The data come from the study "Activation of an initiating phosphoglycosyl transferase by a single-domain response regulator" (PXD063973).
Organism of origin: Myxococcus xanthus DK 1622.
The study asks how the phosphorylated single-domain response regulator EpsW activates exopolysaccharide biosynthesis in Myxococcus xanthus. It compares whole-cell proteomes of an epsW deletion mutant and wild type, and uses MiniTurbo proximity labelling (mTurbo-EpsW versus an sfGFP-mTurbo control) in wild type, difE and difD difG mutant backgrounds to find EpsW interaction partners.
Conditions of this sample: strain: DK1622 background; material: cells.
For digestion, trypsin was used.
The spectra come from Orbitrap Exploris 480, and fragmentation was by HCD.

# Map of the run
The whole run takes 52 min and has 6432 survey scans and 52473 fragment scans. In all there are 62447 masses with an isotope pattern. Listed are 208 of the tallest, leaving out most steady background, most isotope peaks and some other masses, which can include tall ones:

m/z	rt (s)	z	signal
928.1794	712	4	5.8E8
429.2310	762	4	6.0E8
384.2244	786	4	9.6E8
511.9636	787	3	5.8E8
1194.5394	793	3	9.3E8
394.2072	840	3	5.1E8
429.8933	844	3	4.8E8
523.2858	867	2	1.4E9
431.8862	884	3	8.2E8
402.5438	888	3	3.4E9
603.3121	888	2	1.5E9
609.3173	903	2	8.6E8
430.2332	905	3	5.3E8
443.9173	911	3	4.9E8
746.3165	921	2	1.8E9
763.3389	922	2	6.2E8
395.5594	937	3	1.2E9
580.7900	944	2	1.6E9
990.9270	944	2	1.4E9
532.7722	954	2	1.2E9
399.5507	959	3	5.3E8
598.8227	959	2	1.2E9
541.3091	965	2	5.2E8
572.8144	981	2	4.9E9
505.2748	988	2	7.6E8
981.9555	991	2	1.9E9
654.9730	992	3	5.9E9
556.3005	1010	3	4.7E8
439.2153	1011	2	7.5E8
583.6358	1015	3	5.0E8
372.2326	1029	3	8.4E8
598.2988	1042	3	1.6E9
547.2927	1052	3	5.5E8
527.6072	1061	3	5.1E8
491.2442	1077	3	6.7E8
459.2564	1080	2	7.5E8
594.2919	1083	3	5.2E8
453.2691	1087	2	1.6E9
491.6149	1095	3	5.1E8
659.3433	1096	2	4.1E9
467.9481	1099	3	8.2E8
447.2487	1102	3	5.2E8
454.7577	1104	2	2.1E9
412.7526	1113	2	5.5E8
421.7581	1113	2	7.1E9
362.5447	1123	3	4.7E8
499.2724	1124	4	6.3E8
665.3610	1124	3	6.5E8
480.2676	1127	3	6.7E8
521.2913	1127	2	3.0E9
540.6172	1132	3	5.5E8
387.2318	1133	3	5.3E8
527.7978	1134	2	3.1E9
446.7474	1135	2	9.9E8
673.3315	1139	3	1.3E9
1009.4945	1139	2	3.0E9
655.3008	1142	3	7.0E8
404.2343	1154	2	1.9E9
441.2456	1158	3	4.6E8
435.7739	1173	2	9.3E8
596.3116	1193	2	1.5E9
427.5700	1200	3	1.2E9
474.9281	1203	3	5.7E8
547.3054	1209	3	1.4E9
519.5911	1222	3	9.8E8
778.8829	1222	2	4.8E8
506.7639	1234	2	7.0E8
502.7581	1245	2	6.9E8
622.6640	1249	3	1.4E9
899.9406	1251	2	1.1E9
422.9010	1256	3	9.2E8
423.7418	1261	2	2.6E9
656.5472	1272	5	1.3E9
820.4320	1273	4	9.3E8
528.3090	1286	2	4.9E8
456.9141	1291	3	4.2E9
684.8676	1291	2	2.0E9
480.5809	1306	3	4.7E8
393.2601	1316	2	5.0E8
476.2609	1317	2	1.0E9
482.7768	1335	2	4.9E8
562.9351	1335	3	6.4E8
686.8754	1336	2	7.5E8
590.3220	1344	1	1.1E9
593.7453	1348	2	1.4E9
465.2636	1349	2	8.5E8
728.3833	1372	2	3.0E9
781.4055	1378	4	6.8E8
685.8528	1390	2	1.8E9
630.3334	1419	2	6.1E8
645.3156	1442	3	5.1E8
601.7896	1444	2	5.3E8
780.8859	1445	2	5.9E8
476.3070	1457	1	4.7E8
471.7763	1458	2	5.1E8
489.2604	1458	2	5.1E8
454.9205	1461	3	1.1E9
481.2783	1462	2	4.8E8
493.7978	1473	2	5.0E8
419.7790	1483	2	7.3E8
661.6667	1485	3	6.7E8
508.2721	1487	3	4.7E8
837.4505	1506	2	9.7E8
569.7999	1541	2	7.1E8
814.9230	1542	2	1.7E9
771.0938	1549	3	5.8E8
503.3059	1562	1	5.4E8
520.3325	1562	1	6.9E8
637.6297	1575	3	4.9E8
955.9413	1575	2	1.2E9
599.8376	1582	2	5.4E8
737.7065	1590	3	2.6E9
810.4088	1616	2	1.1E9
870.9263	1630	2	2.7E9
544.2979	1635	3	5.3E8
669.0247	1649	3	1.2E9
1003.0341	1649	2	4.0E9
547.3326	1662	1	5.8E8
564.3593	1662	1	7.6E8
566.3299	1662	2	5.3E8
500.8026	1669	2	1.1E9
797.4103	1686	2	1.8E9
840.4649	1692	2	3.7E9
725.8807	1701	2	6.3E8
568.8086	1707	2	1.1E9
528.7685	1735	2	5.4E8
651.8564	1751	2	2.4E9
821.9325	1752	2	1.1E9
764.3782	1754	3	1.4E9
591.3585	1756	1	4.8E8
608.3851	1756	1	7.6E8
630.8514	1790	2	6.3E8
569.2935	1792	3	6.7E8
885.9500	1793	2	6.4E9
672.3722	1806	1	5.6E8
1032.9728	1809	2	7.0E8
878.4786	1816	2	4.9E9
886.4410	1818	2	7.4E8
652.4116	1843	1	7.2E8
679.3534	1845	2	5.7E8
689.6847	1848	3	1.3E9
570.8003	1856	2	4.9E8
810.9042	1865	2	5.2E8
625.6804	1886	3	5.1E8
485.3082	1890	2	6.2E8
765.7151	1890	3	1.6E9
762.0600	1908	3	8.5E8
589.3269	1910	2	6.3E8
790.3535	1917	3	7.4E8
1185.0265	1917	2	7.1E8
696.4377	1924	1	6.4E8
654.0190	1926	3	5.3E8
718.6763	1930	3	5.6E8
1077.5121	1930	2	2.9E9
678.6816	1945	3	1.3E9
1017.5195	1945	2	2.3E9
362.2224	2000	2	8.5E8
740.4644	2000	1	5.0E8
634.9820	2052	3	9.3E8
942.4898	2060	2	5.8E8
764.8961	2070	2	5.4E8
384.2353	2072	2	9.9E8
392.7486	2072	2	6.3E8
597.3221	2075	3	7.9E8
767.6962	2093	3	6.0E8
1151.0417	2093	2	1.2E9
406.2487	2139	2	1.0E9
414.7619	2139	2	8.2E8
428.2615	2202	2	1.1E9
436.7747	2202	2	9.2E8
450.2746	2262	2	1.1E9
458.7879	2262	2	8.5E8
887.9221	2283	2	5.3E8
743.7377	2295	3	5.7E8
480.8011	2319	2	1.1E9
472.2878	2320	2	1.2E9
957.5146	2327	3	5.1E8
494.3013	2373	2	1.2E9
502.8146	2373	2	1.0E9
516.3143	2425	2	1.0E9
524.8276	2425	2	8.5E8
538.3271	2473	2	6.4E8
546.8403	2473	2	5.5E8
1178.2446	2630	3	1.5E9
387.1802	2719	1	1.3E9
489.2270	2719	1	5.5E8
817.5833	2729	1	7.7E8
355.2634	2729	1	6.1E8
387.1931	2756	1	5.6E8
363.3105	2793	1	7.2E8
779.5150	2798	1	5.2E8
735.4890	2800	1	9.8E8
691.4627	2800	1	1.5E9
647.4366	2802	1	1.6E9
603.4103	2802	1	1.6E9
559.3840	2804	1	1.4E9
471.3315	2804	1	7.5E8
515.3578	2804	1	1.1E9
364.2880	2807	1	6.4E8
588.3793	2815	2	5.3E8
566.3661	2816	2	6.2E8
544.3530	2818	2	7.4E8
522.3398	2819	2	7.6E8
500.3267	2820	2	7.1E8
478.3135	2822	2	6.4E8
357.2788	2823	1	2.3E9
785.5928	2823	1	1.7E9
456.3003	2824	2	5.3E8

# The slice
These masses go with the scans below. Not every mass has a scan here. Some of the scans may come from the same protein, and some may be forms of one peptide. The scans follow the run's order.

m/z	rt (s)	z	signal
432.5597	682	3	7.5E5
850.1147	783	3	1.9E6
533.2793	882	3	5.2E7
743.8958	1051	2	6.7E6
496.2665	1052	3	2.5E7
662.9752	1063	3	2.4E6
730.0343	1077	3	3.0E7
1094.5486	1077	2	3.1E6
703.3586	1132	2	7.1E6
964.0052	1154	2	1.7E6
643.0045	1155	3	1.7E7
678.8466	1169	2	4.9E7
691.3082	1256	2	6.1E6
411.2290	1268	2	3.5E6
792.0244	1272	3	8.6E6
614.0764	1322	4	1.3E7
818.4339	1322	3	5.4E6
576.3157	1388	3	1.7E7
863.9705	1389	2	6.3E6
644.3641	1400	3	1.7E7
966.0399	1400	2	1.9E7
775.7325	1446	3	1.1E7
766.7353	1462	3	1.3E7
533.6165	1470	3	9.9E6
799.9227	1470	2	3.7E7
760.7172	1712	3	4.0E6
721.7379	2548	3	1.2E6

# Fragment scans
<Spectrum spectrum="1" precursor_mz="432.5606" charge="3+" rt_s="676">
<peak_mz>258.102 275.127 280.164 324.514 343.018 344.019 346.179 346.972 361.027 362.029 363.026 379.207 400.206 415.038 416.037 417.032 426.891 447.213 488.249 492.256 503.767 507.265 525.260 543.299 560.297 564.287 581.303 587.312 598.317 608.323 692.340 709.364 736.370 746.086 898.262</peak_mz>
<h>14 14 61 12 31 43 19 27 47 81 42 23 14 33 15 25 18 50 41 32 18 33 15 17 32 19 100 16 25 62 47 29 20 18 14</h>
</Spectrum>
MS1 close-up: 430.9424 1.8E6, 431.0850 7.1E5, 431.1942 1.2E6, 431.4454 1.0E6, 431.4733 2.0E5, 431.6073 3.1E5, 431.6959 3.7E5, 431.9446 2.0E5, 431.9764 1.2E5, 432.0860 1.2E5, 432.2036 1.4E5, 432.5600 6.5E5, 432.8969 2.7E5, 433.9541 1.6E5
Peak assignments:
- 379.207: y_3
- 507.265: y_4
- 608.323: y_5
- 736.370: y_6
- 275.127: b_2
- 447.213: b_4
- 560.297: b_5
- 426.891: prec-NH3^3
Peptide: HHTAIQTQGFR
ID confidence: very high
Close rivals: nothing close

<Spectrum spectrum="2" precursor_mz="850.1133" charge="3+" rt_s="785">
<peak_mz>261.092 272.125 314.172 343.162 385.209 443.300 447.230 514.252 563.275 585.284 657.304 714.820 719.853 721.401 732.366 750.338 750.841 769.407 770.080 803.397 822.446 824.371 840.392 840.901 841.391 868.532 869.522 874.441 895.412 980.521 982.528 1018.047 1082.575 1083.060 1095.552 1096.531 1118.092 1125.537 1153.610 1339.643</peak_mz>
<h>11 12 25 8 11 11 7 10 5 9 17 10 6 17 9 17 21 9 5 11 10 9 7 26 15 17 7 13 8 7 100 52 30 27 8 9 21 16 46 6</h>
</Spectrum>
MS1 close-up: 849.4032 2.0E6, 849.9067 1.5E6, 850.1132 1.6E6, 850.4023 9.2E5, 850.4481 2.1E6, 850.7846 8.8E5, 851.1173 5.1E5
Peak assignments: -
Peptide: unidentified

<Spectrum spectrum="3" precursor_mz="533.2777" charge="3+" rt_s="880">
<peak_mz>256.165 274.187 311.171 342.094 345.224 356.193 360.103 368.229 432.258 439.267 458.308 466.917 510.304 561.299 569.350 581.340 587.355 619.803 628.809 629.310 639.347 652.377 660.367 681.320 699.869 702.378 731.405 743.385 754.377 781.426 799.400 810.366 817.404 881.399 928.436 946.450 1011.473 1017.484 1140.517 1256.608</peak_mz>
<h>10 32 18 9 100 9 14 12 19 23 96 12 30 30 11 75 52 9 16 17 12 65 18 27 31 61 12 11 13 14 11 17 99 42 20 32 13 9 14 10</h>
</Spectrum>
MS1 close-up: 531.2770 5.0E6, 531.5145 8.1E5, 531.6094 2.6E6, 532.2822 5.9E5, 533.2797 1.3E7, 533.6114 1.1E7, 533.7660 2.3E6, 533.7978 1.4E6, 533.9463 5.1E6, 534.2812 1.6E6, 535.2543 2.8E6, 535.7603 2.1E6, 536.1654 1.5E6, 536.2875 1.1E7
Peak assignments:
- 274.187: y_2
- 345.224: y_3
- 458.308: y_4
- 587.355: y_5
- 702.378: y_6
- 817.404: y_7
- 946.450: y_8
- 1017.484: y_9
- 1256.608: y_12
- 628.809: y_12^2
- 439.267: b_5
- 510.304: b_6
- 581.340: b_7
- 652.377: b_8
- 781.426: b_9
- 1011.473: b_11
- 1140.517: b_12
- 799.400: y_7-H2O
- 928.436: y_8-H2O
- 619.803: y_12-H2O^2
- 311.171: internal PAAA
- 342.094: internal EDD-H2O
- 360.103: internal EDD
- 368.229: internal AAKP
- 629.310: y_12^2 13C
Peptide: AAAKPAAAEDDELAVR
ID confidence: very high
Close rivals: nothing close
Looks chimeric with: ALAESGGDFAK [z=2] - b_3 256.165, y_7 681.320, y_8 810.366, y_9 881.399

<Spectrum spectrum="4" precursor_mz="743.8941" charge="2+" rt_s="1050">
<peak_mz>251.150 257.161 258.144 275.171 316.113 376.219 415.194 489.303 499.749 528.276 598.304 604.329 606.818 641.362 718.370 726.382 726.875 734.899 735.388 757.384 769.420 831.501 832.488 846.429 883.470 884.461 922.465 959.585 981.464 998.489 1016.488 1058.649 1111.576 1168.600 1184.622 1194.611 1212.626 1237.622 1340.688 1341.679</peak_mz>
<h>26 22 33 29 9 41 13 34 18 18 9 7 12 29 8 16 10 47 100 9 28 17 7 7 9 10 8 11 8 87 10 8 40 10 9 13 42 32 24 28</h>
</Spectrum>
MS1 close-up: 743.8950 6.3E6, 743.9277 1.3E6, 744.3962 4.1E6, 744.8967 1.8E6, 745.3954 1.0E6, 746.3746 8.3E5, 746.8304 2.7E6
Peak assignments:
- 275.171: y_2
- 376.219: y_3
- 489.303: y_4
- 604.329: y_5
- 718.370: y_6
- 846.429: y_7
- 415.194: b_3
- 528.276: b_4
- 641.362: b_5
- 769.420: b_6
- 883.470: b_7
- 998.489: b_8
- 499.749: b_8^2
- 1111.576: b_9
- 1212.626: b_10
- 606.818: b_10^2
- 1340.688: b_11
- 257.161: y_2-H2O
- 258.144: y_2-NH3
- 1184.622: y_10-NH3
- 981.464: b_8-NH3
- 1194.611: b_10-H2O
- 598.304: b_10-NH3^2
- 734.899: prec-H2O^2
- 735.388: prec-NH3^2
Peptide: REELLQNDLTQK
ID confidence: very high
Close rivals: nothing close

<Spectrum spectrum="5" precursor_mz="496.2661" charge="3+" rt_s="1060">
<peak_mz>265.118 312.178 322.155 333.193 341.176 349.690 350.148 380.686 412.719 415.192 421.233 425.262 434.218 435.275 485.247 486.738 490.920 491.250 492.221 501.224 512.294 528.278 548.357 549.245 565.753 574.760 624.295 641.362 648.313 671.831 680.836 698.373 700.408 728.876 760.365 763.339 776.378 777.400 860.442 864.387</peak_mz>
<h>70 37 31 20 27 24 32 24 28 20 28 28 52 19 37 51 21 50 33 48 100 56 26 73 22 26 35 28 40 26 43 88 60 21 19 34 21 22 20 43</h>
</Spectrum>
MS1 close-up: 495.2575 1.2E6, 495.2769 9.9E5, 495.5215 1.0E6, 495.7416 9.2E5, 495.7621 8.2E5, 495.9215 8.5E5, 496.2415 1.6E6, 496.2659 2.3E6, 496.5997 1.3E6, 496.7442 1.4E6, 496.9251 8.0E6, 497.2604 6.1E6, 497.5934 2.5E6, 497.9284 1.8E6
Same neutral mass as scan 4, at another charge and at about the same time. The peaks in common include that scan's b_3, b_4 and b_5.
Peak assignments:
- 415.192: b_3
- 528.278: b_4
- 641.362: b_5
- 312.178: b_5-H2O^2
Peptide: REELLQNDLTQK
ID confidence: high
Close rivals: nothing close

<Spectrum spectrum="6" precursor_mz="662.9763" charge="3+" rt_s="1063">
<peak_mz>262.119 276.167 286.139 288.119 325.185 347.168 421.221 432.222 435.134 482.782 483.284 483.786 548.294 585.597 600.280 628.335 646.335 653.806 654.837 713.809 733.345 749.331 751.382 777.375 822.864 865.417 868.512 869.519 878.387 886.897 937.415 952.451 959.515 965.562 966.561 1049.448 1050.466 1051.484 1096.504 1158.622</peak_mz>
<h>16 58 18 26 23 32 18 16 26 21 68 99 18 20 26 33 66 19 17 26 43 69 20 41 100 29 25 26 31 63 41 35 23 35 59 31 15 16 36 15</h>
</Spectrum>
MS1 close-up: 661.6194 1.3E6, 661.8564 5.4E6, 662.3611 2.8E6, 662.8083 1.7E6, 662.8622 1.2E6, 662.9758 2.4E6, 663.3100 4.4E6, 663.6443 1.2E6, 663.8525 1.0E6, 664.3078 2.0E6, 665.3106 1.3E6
Peak assignments:
- 432.222: y_4
- 733.345: y_7
- 713.809: y_13^2
- 749.331: y_14^2
- 822.864: y_15^2
- 886.897: y_16^2
- 937.415: y_17^2
- 878.387: y_16-NH3^2
- 325.185: b_3-H2O
Peptide: ITQFAQDAQTQATEADAR and a sodium ion in place of a proton (+21.982 Da), position not fixed by the fragments
ID confidence: low
Close rivals: nothing close

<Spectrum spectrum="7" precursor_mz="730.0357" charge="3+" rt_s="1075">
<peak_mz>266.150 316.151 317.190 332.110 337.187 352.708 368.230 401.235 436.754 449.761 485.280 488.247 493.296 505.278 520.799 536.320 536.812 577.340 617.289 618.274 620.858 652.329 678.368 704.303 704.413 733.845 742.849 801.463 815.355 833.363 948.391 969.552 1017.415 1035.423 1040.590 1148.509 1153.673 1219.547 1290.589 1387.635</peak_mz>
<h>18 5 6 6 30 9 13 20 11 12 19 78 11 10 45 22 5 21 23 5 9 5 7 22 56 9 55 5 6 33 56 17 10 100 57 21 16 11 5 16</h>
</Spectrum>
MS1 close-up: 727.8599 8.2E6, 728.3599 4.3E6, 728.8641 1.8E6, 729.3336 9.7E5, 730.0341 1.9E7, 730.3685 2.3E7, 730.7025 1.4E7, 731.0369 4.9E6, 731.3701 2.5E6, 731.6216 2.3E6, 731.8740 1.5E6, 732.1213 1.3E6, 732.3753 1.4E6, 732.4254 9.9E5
Peak assignments:
- 488.247: y_4
- 617.289: y_5
- 833.363: y_7
- 948.391: y_8
- 1035.423: y_9
- 1148.509: y_10
- 1219.547: y_11
- 1290.589: y_12
- 1387.635: y_13
- 742.849: y_14^2
- 368.230: b_4
- 536.320: b_6
- 317.190: b_7^2
- 704.413: b_8
- 352.708: b_8^2
- 801.463: b_9
- 401.235: b_9^2
- 449.761: b_10^2
- 969.552: b_11
- 485.280: b_11^2
- 1040.590: b_12
- 520.799: b_12^2
- 1153.673: b_13
- 577.340: b_13^2
- 620.858: b_14^2
- 678.368: b_15^2
- 815.355: y_7-H2O
- 1017.415: y_9-H2O
- 733.845: y_14-H2O^2
- 266.150: internal PAP
- 316.151: internal LSD
- 332.110: internal SDE
- 337.187: internal APAP
- 505.278: internal PAPAPA
Peptide: KAPAPAPAPPAALSDESEPTDR
ID confidence: very high
Close rivals: nothing close

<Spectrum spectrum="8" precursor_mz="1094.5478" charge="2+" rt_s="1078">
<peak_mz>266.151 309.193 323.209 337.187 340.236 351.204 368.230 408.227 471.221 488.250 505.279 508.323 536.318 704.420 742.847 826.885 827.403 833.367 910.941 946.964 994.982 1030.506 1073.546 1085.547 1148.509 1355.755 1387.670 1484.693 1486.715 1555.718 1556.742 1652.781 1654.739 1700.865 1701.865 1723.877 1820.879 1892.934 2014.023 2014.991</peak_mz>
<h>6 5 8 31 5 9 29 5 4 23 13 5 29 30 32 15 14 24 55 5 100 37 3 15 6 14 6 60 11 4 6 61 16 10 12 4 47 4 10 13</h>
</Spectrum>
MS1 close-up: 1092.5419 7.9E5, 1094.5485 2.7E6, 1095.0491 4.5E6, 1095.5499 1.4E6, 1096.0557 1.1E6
The same neutral mass as scan 7, at another charge and at about the same time. Recurring here: that scan's b_4, b_6, b_8, y_4, y_7, y_10 and y_14^2.
Peak assignments:
- 488.250: y_4
- 833.367: y_7
- 1148.509: y_10
- 1484.693: y_14
- 742.847: y_14^2
- 1555.718: y_15
- 1652.781: y_16
- 826.885: y_16^2
- 1820.879: y_18
- 910.941: y_18^2
- 994.982: y_20^2
- 1030.506: y_21^2
- 368.230: b_4
- 536.318: b_6
- 704.420: b_8
- 1355.755: b_15
- 1700.865: b_18
- 471.221: y_4-NH3
- 351.204: b_4-NH3
- 340.236: a_4
- 508.323: a_6
- 1085.547: prec-H2O^2
- 266.151: internal PAP
- 337.187: internal APAP
- 505.279: internal PAPAPA
- 1701.865: b_18 13C
Peptide: KAPAPAPAPPAALSDESEPTDR
ID confidence: high
Close rivals: nothing close

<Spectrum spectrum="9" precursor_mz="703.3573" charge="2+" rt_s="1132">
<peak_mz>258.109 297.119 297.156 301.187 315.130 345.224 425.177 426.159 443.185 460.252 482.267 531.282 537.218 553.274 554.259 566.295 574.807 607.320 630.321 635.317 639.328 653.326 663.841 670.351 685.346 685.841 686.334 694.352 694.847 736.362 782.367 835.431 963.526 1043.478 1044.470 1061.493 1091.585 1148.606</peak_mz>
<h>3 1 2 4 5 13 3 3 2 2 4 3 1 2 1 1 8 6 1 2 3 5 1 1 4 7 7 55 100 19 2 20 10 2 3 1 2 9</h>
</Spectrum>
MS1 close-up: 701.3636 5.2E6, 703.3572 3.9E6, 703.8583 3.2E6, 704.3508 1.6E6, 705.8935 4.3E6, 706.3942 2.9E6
Peak assignments:
- 345.224: y_3
- 460.252: y_4
- 607.320: y_5
- 736.362: y_6
- 835.431: y_7
- 963.526: y_8
- 482.267: y_8^2
- 1091.585: y_9
- 1148.606: y_10
- 574.807: y_10^2
- 639.328: y_11^2
- 258.109: b_2
- 315.130: b_3
- 443.185: b_4
- 670.351: b_6
- 1061.493: b_9
- 566.295: y_10-NH3^2
- 630.321: y_11-H2O^2
- 297.119: b_3-H2O
- 425.177: b_4-H2O
- 426.159: b_4-NH3
- 553.274: b_5-H2O
- 554.259: b_5-NH3
- 653.326: b_6-NH3
- 782.367: b_7-NH3
- 1043.478: b_9-H2O
- 1044.470: b_9-NH3
- 694.352: prec-H2O^2
- 694.847: prec-NH3^2
Peptide: QEGQKVEFDVAR
ID confidence: very high
Close rivals: nothing close

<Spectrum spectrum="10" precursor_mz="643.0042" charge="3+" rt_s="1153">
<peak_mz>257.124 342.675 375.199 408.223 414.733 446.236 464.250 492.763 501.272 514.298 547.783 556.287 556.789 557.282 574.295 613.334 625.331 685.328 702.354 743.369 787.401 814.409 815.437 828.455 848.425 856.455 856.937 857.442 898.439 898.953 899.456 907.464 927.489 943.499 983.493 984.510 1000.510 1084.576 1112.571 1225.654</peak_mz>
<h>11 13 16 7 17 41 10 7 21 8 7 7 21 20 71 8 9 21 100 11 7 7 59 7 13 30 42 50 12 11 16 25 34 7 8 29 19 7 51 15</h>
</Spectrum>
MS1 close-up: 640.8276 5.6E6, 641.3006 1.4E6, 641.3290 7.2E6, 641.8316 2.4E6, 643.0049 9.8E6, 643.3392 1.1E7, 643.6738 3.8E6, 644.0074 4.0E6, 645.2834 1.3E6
Peak assignments:
- 375.199: y_3
- 446.236: y_4
- 574.295: y_5
- 702.354: y_6
- 815.437: y_7
- 408.223: y_7^2
- 943.499: y_8
- 1000.510: y_9
- 856.937: y_16^2
- 907.464: y_17^2
- 743.369: b_7
- 856.455: b_8
- 927.489: b_9
- 464.250: b_9^2
- 984.510: b_10
- 492.763: b_10^2
- 1112.571: b_11
- 556.789: b_11^2
- 1225.654: b_12
- 613.334: b_12^2
- 556.287: y_5-H2O
- 685.328: y_6-NH3
- 342.675: y_6-H2O^2
- 983.493: y_9-NH3
- 848.425: y_16-NH3^2
- 898.953: y_17-NH3^2
- 547.783: b_11-H2O^2
- 828.455: a_8
- 1084.576: a_11
- 257.124: internal QQ
- 857.442: y_16^2 13C
- 899.456: y_17-NH3^2 13C
Peptide: LTAERDGLAGQLQQAEAR
ID confidence: very high
Close rivals: nothing close

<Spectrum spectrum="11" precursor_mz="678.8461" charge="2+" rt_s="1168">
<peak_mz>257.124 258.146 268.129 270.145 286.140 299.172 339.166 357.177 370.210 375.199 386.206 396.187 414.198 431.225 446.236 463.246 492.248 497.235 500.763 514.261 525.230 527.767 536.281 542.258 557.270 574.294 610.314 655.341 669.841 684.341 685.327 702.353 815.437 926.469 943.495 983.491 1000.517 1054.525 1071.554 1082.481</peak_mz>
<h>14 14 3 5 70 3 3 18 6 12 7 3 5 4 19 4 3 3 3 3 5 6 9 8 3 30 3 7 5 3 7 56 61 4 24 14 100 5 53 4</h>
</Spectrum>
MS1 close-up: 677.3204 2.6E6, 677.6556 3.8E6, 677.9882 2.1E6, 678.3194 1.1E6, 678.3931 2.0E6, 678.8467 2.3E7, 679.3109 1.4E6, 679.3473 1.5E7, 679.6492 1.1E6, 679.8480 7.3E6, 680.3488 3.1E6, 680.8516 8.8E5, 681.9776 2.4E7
Compared with scan 10, this peptide measures about 570.31 Da lighter. The peaks in common include scan 10's y_3, y_4, y_5, y_6, y_7, y_8 and y_9. Shifted by that mass: that scan's b_8 to 286.140 (b_3 here), b_9 to 357.177 (b_4 here), b_10 to 414.198 (b_5 here), b_11 to 542.258 (b_6 here), b_12 to 655.341 (b_7 here).
Peak assignments:
- 375.199: y_3
- 446.236: y_4
- 574.294: y_5
- 702.353: y_6
- 815.437: y_7
- 943.495: y_8
- 1000.517: y_9
- 500.763: y_9^2
- 1071.554: y_10
- 536.281: y_10^2
- 286.140: b_3
- 357.177: b_4
- 414.198: b_5
- 542.258: b_6
- 655.341: b_7
- 557.270: y_5-NH3
- 684.341: y_6-H2O
- 685.327: y_6-NH3
- 926.469: y_8-NH3
- 463.246: y_8-H2O^2
- 983.491: y_9-NH3
- 492.248: y_9-NH3^2
- 1054.525: y_10-NH3
- 527.767: y_10-NH3^2
- 268.129: b_3-H2O
- 339.166: b_4-H2O
- 396.187: b_5-H2O
- 525.230: b_6-NH3
- 258.146: a_3
- 386.206: a_5
- 514.261: a_6
- 669.841: prec-H2O^2
- 257.124: internal QQ
- 299.172: internal GQL
- 370.210: internal QLQ
Peptide: DGLAGQLQQAEAR
ID confidence: very high
Close rivals: nothing close

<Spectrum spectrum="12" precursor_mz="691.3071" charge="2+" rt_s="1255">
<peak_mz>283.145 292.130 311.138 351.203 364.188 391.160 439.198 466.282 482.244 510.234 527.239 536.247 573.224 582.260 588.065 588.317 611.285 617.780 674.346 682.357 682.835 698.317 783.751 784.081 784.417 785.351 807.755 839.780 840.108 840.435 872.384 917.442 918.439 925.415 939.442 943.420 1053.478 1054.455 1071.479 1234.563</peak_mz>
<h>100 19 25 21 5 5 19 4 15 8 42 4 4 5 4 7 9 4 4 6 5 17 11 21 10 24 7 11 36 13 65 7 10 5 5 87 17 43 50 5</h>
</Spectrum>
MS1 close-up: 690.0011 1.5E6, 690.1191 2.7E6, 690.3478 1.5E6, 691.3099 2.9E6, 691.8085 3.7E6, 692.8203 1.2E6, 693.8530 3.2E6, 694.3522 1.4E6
Peak assignments:
- 351.203: y_3
- 482.244: y_4
- 611.285: y_5
- 698.317: y_6
- 785.351: y_7
- 872.384: y_8
- 943.420: y_9
- 1071.479: y_10
- 536.247: y_10^2
- 617.780: y_11^2
- 311.138: b_2
- 439.198: b_3
- 510.234: b_4
- 925.415: y_9-H2O
- 1053.478: y_10-H2O
- 1054.455: y_10-NH3
- 527.239: y_10-H2O^2
- 283.145: a_2
- 292.130: internal YQ
Peptide: FYQASSSEMFGK
ID confidence: very high
Close rivals: nothing close

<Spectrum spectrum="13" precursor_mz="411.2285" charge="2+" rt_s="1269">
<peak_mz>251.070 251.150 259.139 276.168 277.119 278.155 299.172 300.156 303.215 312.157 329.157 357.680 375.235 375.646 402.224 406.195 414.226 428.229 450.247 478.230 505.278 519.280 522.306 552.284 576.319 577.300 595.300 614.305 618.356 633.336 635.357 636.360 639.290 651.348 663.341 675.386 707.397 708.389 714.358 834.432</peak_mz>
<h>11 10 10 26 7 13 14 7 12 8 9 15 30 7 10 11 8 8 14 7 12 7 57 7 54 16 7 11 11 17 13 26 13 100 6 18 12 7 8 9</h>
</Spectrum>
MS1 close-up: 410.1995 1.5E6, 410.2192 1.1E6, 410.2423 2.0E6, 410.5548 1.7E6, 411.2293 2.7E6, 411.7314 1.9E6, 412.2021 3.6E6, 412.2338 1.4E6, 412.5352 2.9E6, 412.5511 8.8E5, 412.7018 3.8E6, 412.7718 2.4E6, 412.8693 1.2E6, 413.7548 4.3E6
Peak assignments:
- 276.168: y_2
- 375.235: y_3
- 522.306: y_4
- 651.348: y_5
- 300.156: b_3
- 259.139: y_2-NH3
- 505.278: y_4-NH3
- 633.336: y_5-H2O
- 402.224: prec-H2O^2
- 277.119: internal EF
Peptide: GLEFVTR
ID confidence: moderate
Close rivals: nothing close

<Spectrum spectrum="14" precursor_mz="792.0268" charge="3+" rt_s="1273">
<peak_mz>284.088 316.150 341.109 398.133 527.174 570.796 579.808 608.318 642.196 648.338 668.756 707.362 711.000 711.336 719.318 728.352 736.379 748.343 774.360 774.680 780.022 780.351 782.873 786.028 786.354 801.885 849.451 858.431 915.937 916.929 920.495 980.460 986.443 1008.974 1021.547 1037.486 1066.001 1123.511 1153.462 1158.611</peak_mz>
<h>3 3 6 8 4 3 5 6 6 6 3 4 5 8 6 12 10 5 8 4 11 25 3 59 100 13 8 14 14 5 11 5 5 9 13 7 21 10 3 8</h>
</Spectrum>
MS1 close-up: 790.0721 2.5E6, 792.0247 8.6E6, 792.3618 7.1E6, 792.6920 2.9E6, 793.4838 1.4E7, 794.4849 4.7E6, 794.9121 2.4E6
Peak assignments:
- 608.318: y_5
- 736.379: y_6
- 849.451: y_7
- 920.495: y_8
- 1021.547: y_9
- 1158.611: y_10
- 579.808: y_10^2
- 648.338: y_11^2
- 728.352: y_12^2
- 801.885: y_13^2
- 858.431: y_14^2
- 915.937: y_15^2
- 980.460: y_16^2
- 1008.974: y_17^2
- 1037.486: y_18^2
- 1066.001: y_19^2
- 711.000: y_19^3
- 1123.511: y_20^2
- 570.796: y_10-H2O^2
- 284.088: b_3-NH3
- 341.109: b_4-NH3
- 398.133: b_5-NH3
- 527.174: b_6-NH3
- 642.196: b_7-NH3
- 668.756: b_12-NH3^2
- 786.028: prec-H2O^3
- 786.354: prec-NH3^3
- 711.336: y_19^3 13C
Peptide: QDGGGEDLFC[+57.0215]HHTAIQTQGFR
ID confidence: very high
Close rivals: nothing close

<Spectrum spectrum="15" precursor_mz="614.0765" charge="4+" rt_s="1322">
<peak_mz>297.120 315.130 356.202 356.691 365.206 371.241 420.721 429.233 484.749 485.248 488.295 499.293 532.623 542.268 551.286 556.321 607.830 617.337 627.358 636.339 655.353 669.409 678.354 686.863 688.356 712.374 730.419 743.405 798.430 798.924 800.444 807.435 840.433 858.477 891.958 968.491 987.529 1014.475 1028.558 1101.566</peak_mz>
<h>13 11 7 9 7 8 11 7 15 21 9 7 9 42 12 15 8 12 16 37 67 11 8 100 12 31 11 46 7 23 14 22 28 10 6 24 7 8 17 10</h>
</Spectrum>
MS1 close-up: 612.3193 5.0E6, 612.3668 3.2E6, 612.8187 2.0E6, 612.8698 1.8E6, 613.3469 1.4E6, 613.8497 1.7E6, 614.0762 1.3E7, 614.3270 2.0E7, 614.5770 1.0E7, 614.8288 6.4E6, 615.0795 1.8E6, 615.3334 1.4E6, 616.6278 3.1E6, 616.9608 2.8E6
Peak assignments:
- 488.295: y_4
- 617.337: y_5
- 730.419: y_6
- 858.477: y_7
- 987.529: y_8
- 1101.566: y_9
- 551.286: y_9^2
- 607.830: y_10^2
- 636.339: y_11^2
- 686.863: y_12^2
- 743.405: y_13^2
- 807.435: y_14^2
- 356.202: b_3
- 485.248: b_4
- 542.268: b_5
- 655.353: b_6
- 712.374: b_7
- 356.691: b_7^2
- 840.433: b_8
- 420.721: b_8^2
- 968.491: b_9
- 484.749: b_9^2
- 678.354: y_12-NH3^2
- 798.430: y_14-H2O^2
- 798.924: y_14-NH3^2
- 627.358: a_6
- 297.120: internal EQG-H2O
- 315.130: internal EQG
Peptide: RQAEGLGQQITGLNEQLEQGRK
ID confidence: very high
Close rivals: nothing close

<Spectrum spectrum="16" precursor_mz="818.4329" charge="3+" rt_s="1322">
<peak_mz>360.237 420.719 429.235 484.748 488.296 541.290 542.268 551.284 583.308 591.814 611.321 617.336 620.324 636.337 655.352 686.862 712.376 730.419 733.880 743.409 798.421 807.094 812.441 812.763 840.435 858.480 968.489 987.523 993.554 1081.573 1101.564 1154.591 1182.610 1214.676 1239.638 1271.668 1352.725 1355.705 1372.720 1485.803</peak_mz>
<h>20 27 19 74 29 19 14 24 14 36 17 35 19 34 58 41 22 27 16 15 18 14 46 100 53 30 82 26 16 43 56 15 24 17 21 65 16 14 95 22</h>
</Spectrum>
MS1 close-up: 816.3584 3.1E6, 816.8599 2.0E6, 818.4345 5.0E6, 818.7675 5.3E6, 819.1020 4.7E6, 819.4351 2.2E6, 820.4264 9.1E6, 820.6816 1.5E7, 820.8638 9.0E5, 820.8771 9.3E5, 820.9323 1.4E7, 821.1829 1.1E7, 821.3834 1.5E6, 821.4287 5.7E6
The same neutral mass as scan 15, at another charge and at about the same time. Recurring here: that scan's y_6, y_7, y_8, y_9, y_9^2, y_11^2, y_12^2 and y_13^2.
Peak assignments:
- 360.237: y_3
- 488.296: y_4
- 617.336: y_5
- 730.419: y_6
- 858.480: y_7
- 987.523: y_8
- 1101.564: y_9
- 551.284: y_9^2
- 1271.668: y_11
- 636.337: y_11^2
- 1372.720: y_12
- 686.862: y_12^2
- 1485.803: y_13
- 743.409: y_13^2
- 542.268: b_5
- 655.352: b_6
- 712.376: b_7
- 840.435: b_8
- 420.719: b_8^2
- 968.489: b_9
- 484.748: b_9^2
- 1081.573: b_10
- 541.290: b_10^2
- 1182.610: b_11
- 591.814: b_11^2
- 1239.638: b_12
- 620.324: b_12^2
- 1352.725: b_13
- 733.880: b_14^2
- 611.321: b_12-H2O^2
- 812.441: a_8
- 812.763: prec-NH3^3
Peptide: RQAEGLGQQITGLNEQLEQGRK
ID confidence: very high
Close rivals: nothing close

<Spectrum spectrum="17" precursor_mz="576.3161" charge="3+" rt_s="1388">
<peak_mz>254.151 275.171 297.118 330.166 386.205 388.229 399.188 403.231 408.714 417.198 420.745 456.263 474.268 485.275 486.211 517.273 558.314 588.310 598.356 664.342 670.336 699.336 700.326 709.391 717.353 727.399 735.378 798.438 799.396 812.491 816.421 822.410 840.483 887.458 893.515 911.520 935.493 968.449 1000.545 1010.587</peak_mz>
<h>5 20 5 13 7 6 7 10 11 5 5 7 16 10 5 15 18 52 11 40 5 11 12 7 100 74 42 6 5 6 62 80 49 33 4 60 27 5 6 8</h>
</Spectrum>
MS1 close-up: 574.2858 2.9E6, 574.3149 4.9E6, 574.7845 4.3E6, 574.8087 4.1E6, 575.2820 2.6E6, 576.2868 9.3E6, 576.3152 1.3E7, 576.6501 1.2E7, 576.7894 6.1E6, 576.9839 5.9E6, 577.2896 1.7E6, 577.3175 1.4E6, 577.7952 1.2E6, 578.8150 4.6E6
Peak assignments:
- 275.171: y_3
- 403.231: y_4
- 474.268: y_5
- 588.310: y_6
- 717.353: y_7
- 816.421: y_8
- 408.714: y_8^2
- 887.458: y_9
- 1000.545: y_10
- 485.275: b_4
- 598.356: b_5
- 727.399: b_6
- 840.483: b_7
- 420.745: b_7^2
- 911.520: b_8
- 456.263: b_8^2
- 1010.587: b_9
- 386.205: y_4-NH3
- 699.336: y_7-H2O
- 700.326: y_7-NH3
- 799.396: y_8-NH3
- 709.391: b_6-H2O
- 893.515: b_8-H2O
- 812.491: a_7
Peptide: KIQDLELAVENAQGAK
ID confidence: very high
Close rivals: nothing close
Looks chimeric with: TDLSAFENVR [z=2] - b_3 330.166, y_3 388.229, b_4 417.198, y_4 517.273, y_5 664.342, y_6 735.378, y_7 822.410, y_8 935.493

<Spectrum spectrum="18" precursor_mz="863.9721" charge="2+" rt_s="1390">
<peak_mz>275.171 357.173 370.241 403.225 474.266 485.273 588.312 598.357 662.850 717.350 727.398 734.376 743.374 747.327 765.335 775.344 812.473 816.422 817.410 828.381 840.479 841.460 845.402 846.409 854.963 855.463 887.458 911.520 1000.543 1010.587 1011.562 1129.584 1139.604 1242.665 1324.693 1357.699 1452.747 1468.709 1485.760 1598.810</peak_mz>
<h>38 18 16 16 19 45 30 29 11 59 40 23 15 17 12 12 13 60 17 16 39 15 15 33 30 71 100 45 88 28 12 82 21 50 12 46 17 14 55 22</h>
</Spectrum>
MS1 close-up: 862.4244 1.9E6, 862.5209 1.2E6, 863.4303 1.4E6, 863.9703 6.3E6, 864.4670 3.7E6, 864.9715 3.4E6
Same neutral mass as scan 17, at another charge and at about the same time. Shared peaks include scan 17's y_3, y_4, y_5, y_6, y_7, y_8, y_9 and y_10.
Peak assignments:
- 275.171: y_3
- 403.225: y_4
- 474.266: y_5
- 588.312: y_6
- 717.350: y_7
- 816.422: y_8
- 887.458: y_9
- 1000.543: y_10
- 1129.584: y_11
- 1242.665: y_12
- 1357.699: y_13
- 1485.760: y_14
- 743.374: y_14^2
- 1598.810: y_15
- 370.241: b_3
- 485.273: b_4
- 598.357: b_5
- 727.398: b_6
- 840.479: b_7
- 911.520: b_8
- 1010.587: b_9
- 1324.693: b_12
- 662.850: b_12^2
- 1452.747: b_13
- 1468.709: y_14-NH3
- 734.376: y_14-H2O^2
- 854.963: prec-H2O^2
- 855.463: prec-NH3^2
Peptide: KIQDLELAVENAQGAK
ID confidence: very high
Close rivals: nothing close

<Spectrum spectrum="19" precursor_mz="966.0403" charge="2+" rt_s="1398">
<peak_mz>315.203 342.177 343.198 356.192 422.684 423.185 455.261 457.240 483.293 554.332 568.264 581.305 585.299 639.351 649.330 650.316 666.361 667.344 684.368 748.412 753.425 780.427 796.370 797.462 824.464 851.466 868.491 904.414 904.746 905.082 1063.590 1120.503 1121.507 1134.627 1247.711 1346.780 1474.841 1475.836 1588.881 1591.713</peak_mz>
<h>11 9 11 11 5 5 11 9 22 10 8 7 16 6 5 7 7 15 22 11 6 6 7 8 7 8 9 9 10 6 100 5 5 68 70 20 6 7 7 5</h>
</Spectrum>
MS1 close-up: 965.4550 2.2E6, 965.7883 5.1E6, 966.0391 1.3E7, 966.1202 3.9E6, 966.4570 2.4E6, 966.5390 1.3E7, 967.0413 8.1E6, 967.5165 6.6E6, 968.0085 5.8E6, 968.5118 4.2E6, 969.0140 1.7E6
Peak assignments:
- 315.203: y_3
- 483.293: y_5
- 554.332: y_6
- 753.425: y_8
- 824.464: y_9
- 1063.590: y_12
- 1134.627: y_13
- 1247.711: y_14
- 1346.780: y_15
- 1474.841: y_16
- 1588.881: y_17
- 343.198: b_3
- 457.240: b_4
- 585.299: b_5
- 684.368: b_6
- 868.491: b_8
- 666.361: b_6-H2O
- 667.344: b_6-NH3
- 780.427: b_7-NH3
- 851.466: b_8-NH3
- 342.177: internal NQV
- 356.192: internal QLN
- 455.261: internal LNQV
- 1475.836: y_16 13C
Peptide: TQLNQVIAPAAAAQAPAPAK
ID confidence: very high
Close rivals: nothing close

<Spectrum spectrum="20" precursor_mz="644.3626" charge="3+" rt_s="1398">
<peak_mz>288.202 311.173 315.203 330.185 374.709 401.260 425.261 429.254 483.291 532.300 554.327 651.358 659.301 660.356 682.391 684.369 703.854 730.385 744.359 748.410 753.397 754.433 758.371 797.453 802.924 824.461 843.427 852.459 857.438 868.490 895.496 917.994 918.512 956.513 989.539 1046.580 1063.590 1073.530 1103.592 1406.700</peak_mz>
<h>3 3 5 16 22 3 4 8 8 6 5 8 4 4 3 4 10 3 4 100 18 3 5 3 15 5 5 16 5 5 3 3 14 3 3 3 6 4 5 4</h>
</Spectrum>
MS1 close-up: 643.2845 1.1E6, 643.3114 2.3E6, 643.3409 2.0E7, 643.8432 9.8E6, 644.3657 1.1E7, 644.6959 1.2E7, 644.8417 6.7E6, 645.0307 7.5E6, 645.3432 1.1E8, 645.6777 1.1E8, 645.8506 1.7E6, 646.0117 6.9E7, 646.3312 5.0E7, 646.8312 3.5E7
The same neutral mass as scan 19, at another charge and at about the same time. The peaks in common include that scan's b_6, b_8, y_3, y_5, y_6, y_9 and y_12.
Peak assignments:
- 315.203: y_3
- 483.291: y_5
- 554.327: y_6
- 682.391: y_7
- 824.461: y_9
- 895.496: y_10
- 1063.590: y_12
- 532.300: y_12^2
- 684.369: b_6
- 797.453: b_7
- 868.490: b_8
Peptide: TQLNQVIAPAAAAQAPAPAK
ID confidence: high
Close rivals: nothing close
Looks chimeric with: VMVVVSDTGQGIPPEHLR [z=3] - y_2 288.202, b_3 330.185, y_3 425.261, b_4 429.254, y_5 651.358, b_7 730.385, y_6 748.410, y_8 918.512, y_9 1046.580, b_11 1073.530, y_10 1103.592, y_13 1406.700

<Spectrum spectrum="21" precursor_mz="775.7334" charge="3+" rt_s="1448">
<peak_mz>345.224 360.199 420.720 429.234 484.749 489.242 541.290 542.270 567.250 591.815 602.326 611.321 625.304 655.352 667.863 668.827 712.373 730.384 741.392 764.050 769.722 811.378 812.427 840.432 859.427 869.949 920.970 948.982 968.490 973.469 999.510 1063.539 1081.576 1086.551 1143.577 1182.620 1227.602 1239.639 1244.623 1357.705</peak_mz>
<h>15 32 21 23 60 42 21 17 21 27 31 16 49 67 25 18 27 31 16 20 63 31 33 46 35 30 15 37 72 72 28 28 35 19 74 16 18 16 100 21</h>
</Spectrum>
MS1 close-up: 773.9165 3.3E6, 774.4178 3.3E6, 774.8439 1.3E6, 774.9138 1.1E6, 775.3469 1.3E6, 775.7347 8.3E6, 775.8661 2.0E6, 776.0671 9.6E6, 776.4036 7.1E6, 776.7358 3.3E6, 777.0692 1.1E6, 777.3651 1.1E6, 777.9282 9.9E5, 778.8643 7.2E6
Compared with scan 16, the neutral mass is about 128.10 Da lighter. Shared peaks include scan 16's b_8^2, b_9, b_9^2, b_10, b_10^2, b_11, b_11^2 and b_12. Shifted by that mass: scan 16's y_4 to 360.199 (y_3 here), y_5 to 489.242 (y_4 here), y_6 to 602.326 (y_5 here), y_7 to 730.384 (y_6 here), y_8 to 859.427 (y_7 here).
Peak assignments:
- 360.199: y_3
- 489.242: y_4
- 602.326: y_5
- 730.384: y_6
- 859.427: y_7
- 973.469: y_8
- 1086.551: y_9
- 1143.577: y_10
- 1244.623: y_11
- 1357.705: y_12
- 542.270: b_5
- 655.352: b_6
- 712.373: b_7
- 840.432: b_8
- 420.720: b_8^2
- 968.490: b_9
- 484.749: b_9^2
- 1081.576: b_10
- 541.290: b_10^2
- 1182.620: b_11
- 591.815: b_11^2
- 1239.639: b_12
- 1227.602: y_11-NH3
- 611.321: b_12-H2O^2
- 667.863: b_13-H2O^2
Peptide: RQAEGLGQQITGLNEQLEQGR
ID confidence: very high
Close rivals: nothing close

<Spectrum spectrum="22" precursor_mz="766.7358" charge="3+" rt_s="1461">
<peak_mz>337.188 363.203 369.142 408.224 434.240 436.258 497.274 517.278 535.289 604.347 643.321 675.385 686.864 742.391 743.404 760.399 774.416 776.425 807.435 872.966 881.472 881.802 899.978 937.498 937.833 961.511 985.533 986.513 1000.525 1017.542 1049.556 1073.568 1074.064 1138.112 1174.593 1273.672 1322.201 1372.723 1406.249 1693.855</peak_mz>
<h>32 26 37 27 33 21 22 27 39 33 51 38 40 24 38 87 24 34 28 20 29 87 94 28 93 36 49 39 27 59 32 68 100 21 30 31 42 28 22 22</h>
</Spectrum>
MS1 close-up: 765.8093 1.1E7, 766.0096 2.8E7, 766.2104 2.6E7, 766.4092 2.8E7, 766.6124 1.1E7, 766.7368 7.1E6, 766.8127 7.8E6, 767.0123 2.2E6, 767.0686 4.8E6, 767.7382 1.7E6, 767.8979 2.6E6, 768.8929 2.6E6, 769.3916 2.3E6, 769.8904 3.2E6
Peak assignments:
- 1372.723: y_12
- 686.864: y_12^2
- 743.404: y_13^2
- 807.435: y_14^2
- 899.978: y_16^2
- 1049.556: y_19^2
- 369.142: b_4-NH3
- 760.399: prec-H2O^3
Peptide: QAEGLGQQITGLNEQLEQGRK selected as M+1
ID confidence: high
Close rivals: nothing close

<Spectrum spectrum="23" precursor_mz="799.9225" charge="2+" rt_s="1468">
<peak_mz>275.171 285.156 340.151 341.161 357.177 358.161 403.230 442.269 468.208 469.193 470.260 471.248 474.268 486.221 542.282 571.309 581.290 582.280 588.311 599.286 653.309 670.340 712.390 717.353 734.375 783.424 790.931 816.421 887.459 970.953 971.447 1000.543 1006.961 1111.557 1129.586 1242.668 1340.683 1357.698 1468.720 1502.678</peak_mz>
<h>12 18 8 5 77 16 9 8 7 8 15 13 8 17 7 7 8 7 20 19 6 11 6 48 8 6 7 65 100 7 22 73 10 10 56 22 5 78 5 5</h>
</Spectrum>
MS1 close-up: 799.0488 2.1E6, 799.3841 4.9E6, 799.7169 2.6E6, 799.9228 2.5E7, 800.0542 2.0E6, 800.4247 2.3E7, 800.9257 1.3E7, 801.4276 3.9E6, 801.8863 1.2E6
Compared with scan 17, the neutral mass is about 128.10 Da lighter. Recurring here: scan 17's y_3, y_4, y_5, y_6, y_7, y_8, y_9 and y_10. Moved by the same mass: that scan's b_4 to 357.177 (b_3 here), b_5 to 470.260 (b_4 here), b_7 to 712.390 (b_6 here), b_8 to 783.424 (b_7 here).
Peak assignments:
- 275.171: y_3
- 403.230: y_4
- 474.268: y_5
- 588.311: y_6
- 717.353: y_7
- 816.421: y_8
- 887.459: y_9
- 1000.543: y_10
- 1129.586: y_11
- 1242.668: y_12
- 1357.698: y_13
- 357.177: b_3
- 470.260: b_4
- 712.390: b_6
- 783.424: b_7
- 1340.683: y_13-NH3
- 1468.720: y_14-NH3
- 734.375: y_14-H2O^2
- 340.151: b_3-NH3
- 581.290: b_5-H2O
- 582.280: b_5-NH3
- 442.269: a_4
- 358.161: internal DLE
- 471.248: internal DLEL
- 486.221: internal QDLE
Peptide: IQDLELAVENAQGAK
ID confidence: very high
Close rivals: nothing close

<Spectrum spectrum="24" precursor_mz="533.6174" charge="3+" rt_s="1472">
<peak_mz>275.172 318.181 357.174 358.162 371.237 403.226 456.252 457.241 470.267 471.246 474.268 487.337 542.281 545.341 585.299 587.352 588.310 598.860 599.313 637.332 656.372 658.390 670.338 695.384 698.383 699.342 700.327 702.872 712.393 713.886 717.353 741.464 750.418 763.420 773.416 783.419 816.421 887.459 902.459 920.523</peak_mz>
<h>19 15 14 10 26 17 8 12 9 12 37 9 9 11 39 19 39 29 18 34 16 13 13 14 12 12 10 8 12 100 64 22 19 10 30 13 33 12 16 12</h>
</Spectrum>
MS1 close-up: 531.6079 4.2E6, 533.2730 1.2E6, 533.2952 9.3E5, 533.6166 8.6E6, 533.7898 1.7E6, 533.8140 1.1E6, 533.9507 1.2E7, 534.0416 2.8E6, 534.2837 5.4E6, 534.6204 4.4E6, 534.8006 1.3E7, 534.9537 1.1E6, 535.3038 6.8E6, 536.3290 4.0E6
Same neutral mass as scan 23, at another charge and at about the same time. The peaks in common include that scan's b_7, y_3, y_4, y_5, y_6, y_7, y_8 and y_9.
Peak assignments:
- 275.172: y_3
- 403.226: y_4
- 474.268: y_5
- 588.310: y_6
- 717.353: y_7
- 816.421: y_8
- 887.459: y_9
- 357.174: b_3
- 470.267: b_4
- 599.313: b_5
- 712.393: b_6
- 783.419: b_7
- 457.241: y_5-NH3
- 699.342: y_7-H2O
- 700.327: y_7-NH3
- 670.338: y_13-H2O^2
- 358.162: internal DLE
- 471.246: internal DLEL
Peptide: IQDLELAVENAQGAK
ID confidence: very high
Close rivals: nothing close
Looks chimeric with: FGLIYAGAQK [z=2] - b_3 318.181, y_6 637.332, y_7 750.418, y_9 920.523

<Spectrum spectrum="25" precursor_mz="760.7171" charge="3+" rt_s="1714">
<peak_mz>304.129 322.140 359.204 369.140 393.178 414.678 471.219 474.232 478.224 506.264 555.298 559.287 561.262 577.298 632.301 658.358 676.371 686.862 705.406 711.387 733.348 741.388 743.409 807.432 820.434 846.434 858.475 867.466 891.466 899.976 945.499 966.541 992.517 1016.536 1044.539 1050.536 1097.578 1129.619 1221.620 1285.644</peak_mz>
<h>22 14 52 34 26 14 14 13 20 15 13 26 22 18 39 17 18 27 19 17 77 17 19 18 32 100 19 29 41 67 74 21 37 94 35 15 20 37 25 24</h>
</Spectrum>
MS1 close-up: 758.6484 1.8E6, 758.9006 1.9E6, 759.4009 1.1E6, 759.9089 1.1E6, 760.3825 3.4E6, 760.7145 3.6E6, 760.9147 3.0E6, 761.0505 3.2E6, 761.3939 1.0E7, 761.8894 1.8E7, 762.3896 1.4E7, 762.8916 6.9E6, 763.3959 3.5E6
Against scan 16, this peptide measures about 173.15 Da lighter. Recurring here: that scan's y_7, y_12^2 and y_13^2.
Peak assignments:
- 858.475: y_7
- 686.862: y_12^2
- 743.409: y_13^2
- 807.432: y_14^2
- 899.976: y_16^2
- 369.140: b_4
- 891.466: y_16-NH3^2
Peptide: [-17.0265]-QAEGLGQQITGLNEQLEQGRK
ID confidence: high
Close rivals: nothing close

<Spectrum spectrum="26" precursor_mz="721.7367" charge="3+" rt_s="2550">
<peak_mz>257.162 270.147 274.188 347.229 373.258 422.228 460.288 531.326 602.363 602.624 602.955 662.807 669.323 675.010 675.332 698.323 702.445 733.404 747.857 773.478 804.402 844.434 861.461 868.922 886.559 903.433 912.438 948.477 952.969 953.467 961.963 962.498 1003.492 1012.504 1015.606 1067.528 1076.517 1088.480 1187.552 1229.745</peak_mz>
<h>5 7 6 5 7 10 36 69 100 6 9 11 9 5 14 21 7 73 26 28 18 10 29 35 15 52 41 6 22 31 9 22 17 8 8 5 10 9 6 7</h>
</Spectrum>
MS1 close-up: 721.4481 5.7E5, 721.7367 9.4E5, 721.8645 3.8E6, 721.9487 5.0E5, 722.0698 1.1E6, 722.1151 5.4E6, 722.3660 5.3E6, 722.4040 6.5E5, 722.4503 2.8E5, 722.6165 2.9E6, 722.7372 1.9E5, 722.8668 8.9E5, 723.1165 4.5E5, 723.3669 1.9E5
Peak assignments:
- 347.229: y_3
- 702.445: y_6
- 773.478: y_7
- 886.559: y_8
Peptide: ALITGITGQDGSYLAELLLSK
ID confidence: low
Close rivals: nothing close
Looks chimeric with: VEDGKEESVDVHAVLESVTQMAASVVR [z=4] - y_2 274.188, y_3 373.258, y_4 460.288, y_5 531.326, y_6 602.363, y_7 733.404, y_8 861.461, b_10 1088.480

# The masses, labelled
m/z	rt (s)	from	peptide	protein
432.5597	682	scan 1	HHTAIQTQGFR	Cold-shock protein, CspA family (Q1D730)
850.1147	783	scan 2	unknown	-
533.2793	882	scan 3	AAAKPAAAEDDELAVR	aglZ
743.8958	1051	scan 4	REELLQNDLTQK	aglZ
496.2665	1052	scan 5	REELLQNDLTQK	aglZ
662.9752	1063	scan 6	ITQFAQDAQTQATEADAR and a sodium ion in place of a proton (+21.982 Da), position not fixed by the fragments (only a guess)	aglZ, if the peptide is right
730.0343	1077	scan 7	KAPAPAPAPPAALSDESEPTDR	aglZ
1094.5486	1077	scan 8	KAPAPAPAPPAALSDESEPTDR	aglZ
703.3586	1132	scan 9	QEGQKVEFDVAR	Cold-shock protein, CspA family (Q1D730)
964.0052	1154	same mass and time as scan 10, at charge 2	LTAERDGLAGQLQQAEAR	aglZ
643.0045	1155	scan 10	LTAERDGLAGQLQQAEAR	aglZ
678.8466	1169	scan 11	DGLAGQLQQAEAR	aglZ
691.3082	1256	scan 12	FYQASSSEMFGK	gmd
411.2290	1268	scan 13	GLEFVTR (uncertain)	gmd, if the peptide is right
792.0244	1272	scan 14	QDGGGEDLFC[+57.0215]HHTAIQTQGFR	Cold-shock protein, CspA family (Q1D730)
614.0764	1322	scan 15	RQAEGLGQQITGLNEQLEQGRK	aglZ
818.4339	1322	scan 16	RQAEGLGQQITGLNEQLEQGRK	aglZ
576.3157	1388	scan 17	KIQDLELAVENAQGAK	aglZ
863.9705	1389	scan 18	KIQDLELAVENAQGAK	aglZ
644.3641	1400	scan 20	TQLNQVIAPAAAAQAPAPAK	aglZ
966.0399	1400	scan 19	TQLNQVIAPAAAAQAPAPAK	aglZ
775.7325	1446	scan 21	RQAEGLGQQITGLNEQLEQGR	aglZ
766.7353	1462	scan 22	QAEGLGQQITGLNEQLEQGRK selected as M+1	aglZ
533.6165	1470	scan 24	IQDLELAVENAQGAK	aglZ
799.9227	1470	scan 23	IQDLELAVENAQGAK	aglZ
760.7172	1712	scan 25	[-17.0265]-QAEGLGQQITGLNEQLEQGRK	aglZ
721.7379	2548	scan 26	ALITGITGQDGSYLAELLLSK (uncertain)	gmd, if the peptide is right

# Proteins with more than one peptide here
- Scans 1, 9 and 14: 3 peptides of Cold-shock protein, CspA family (MXAN_3345, Q1D730). These scans cover residues 20-40 and 43-54 of its 67 residues.
- Scans 3, 4, 5, 7, 8, 10, 11, 15, 16, 17, 18, 19, 20, 21, 22, 23, 24 and 25: 11 peptides of Adventurous-gliding motility protein Z (aglZ, Q1D823). These scans cover residues 1000-1011, 1063-1084, 1103-1120, 1184-1199, 1301-1336 and 1350-1371 of its 1395 residues. Scan 6 may belong here too.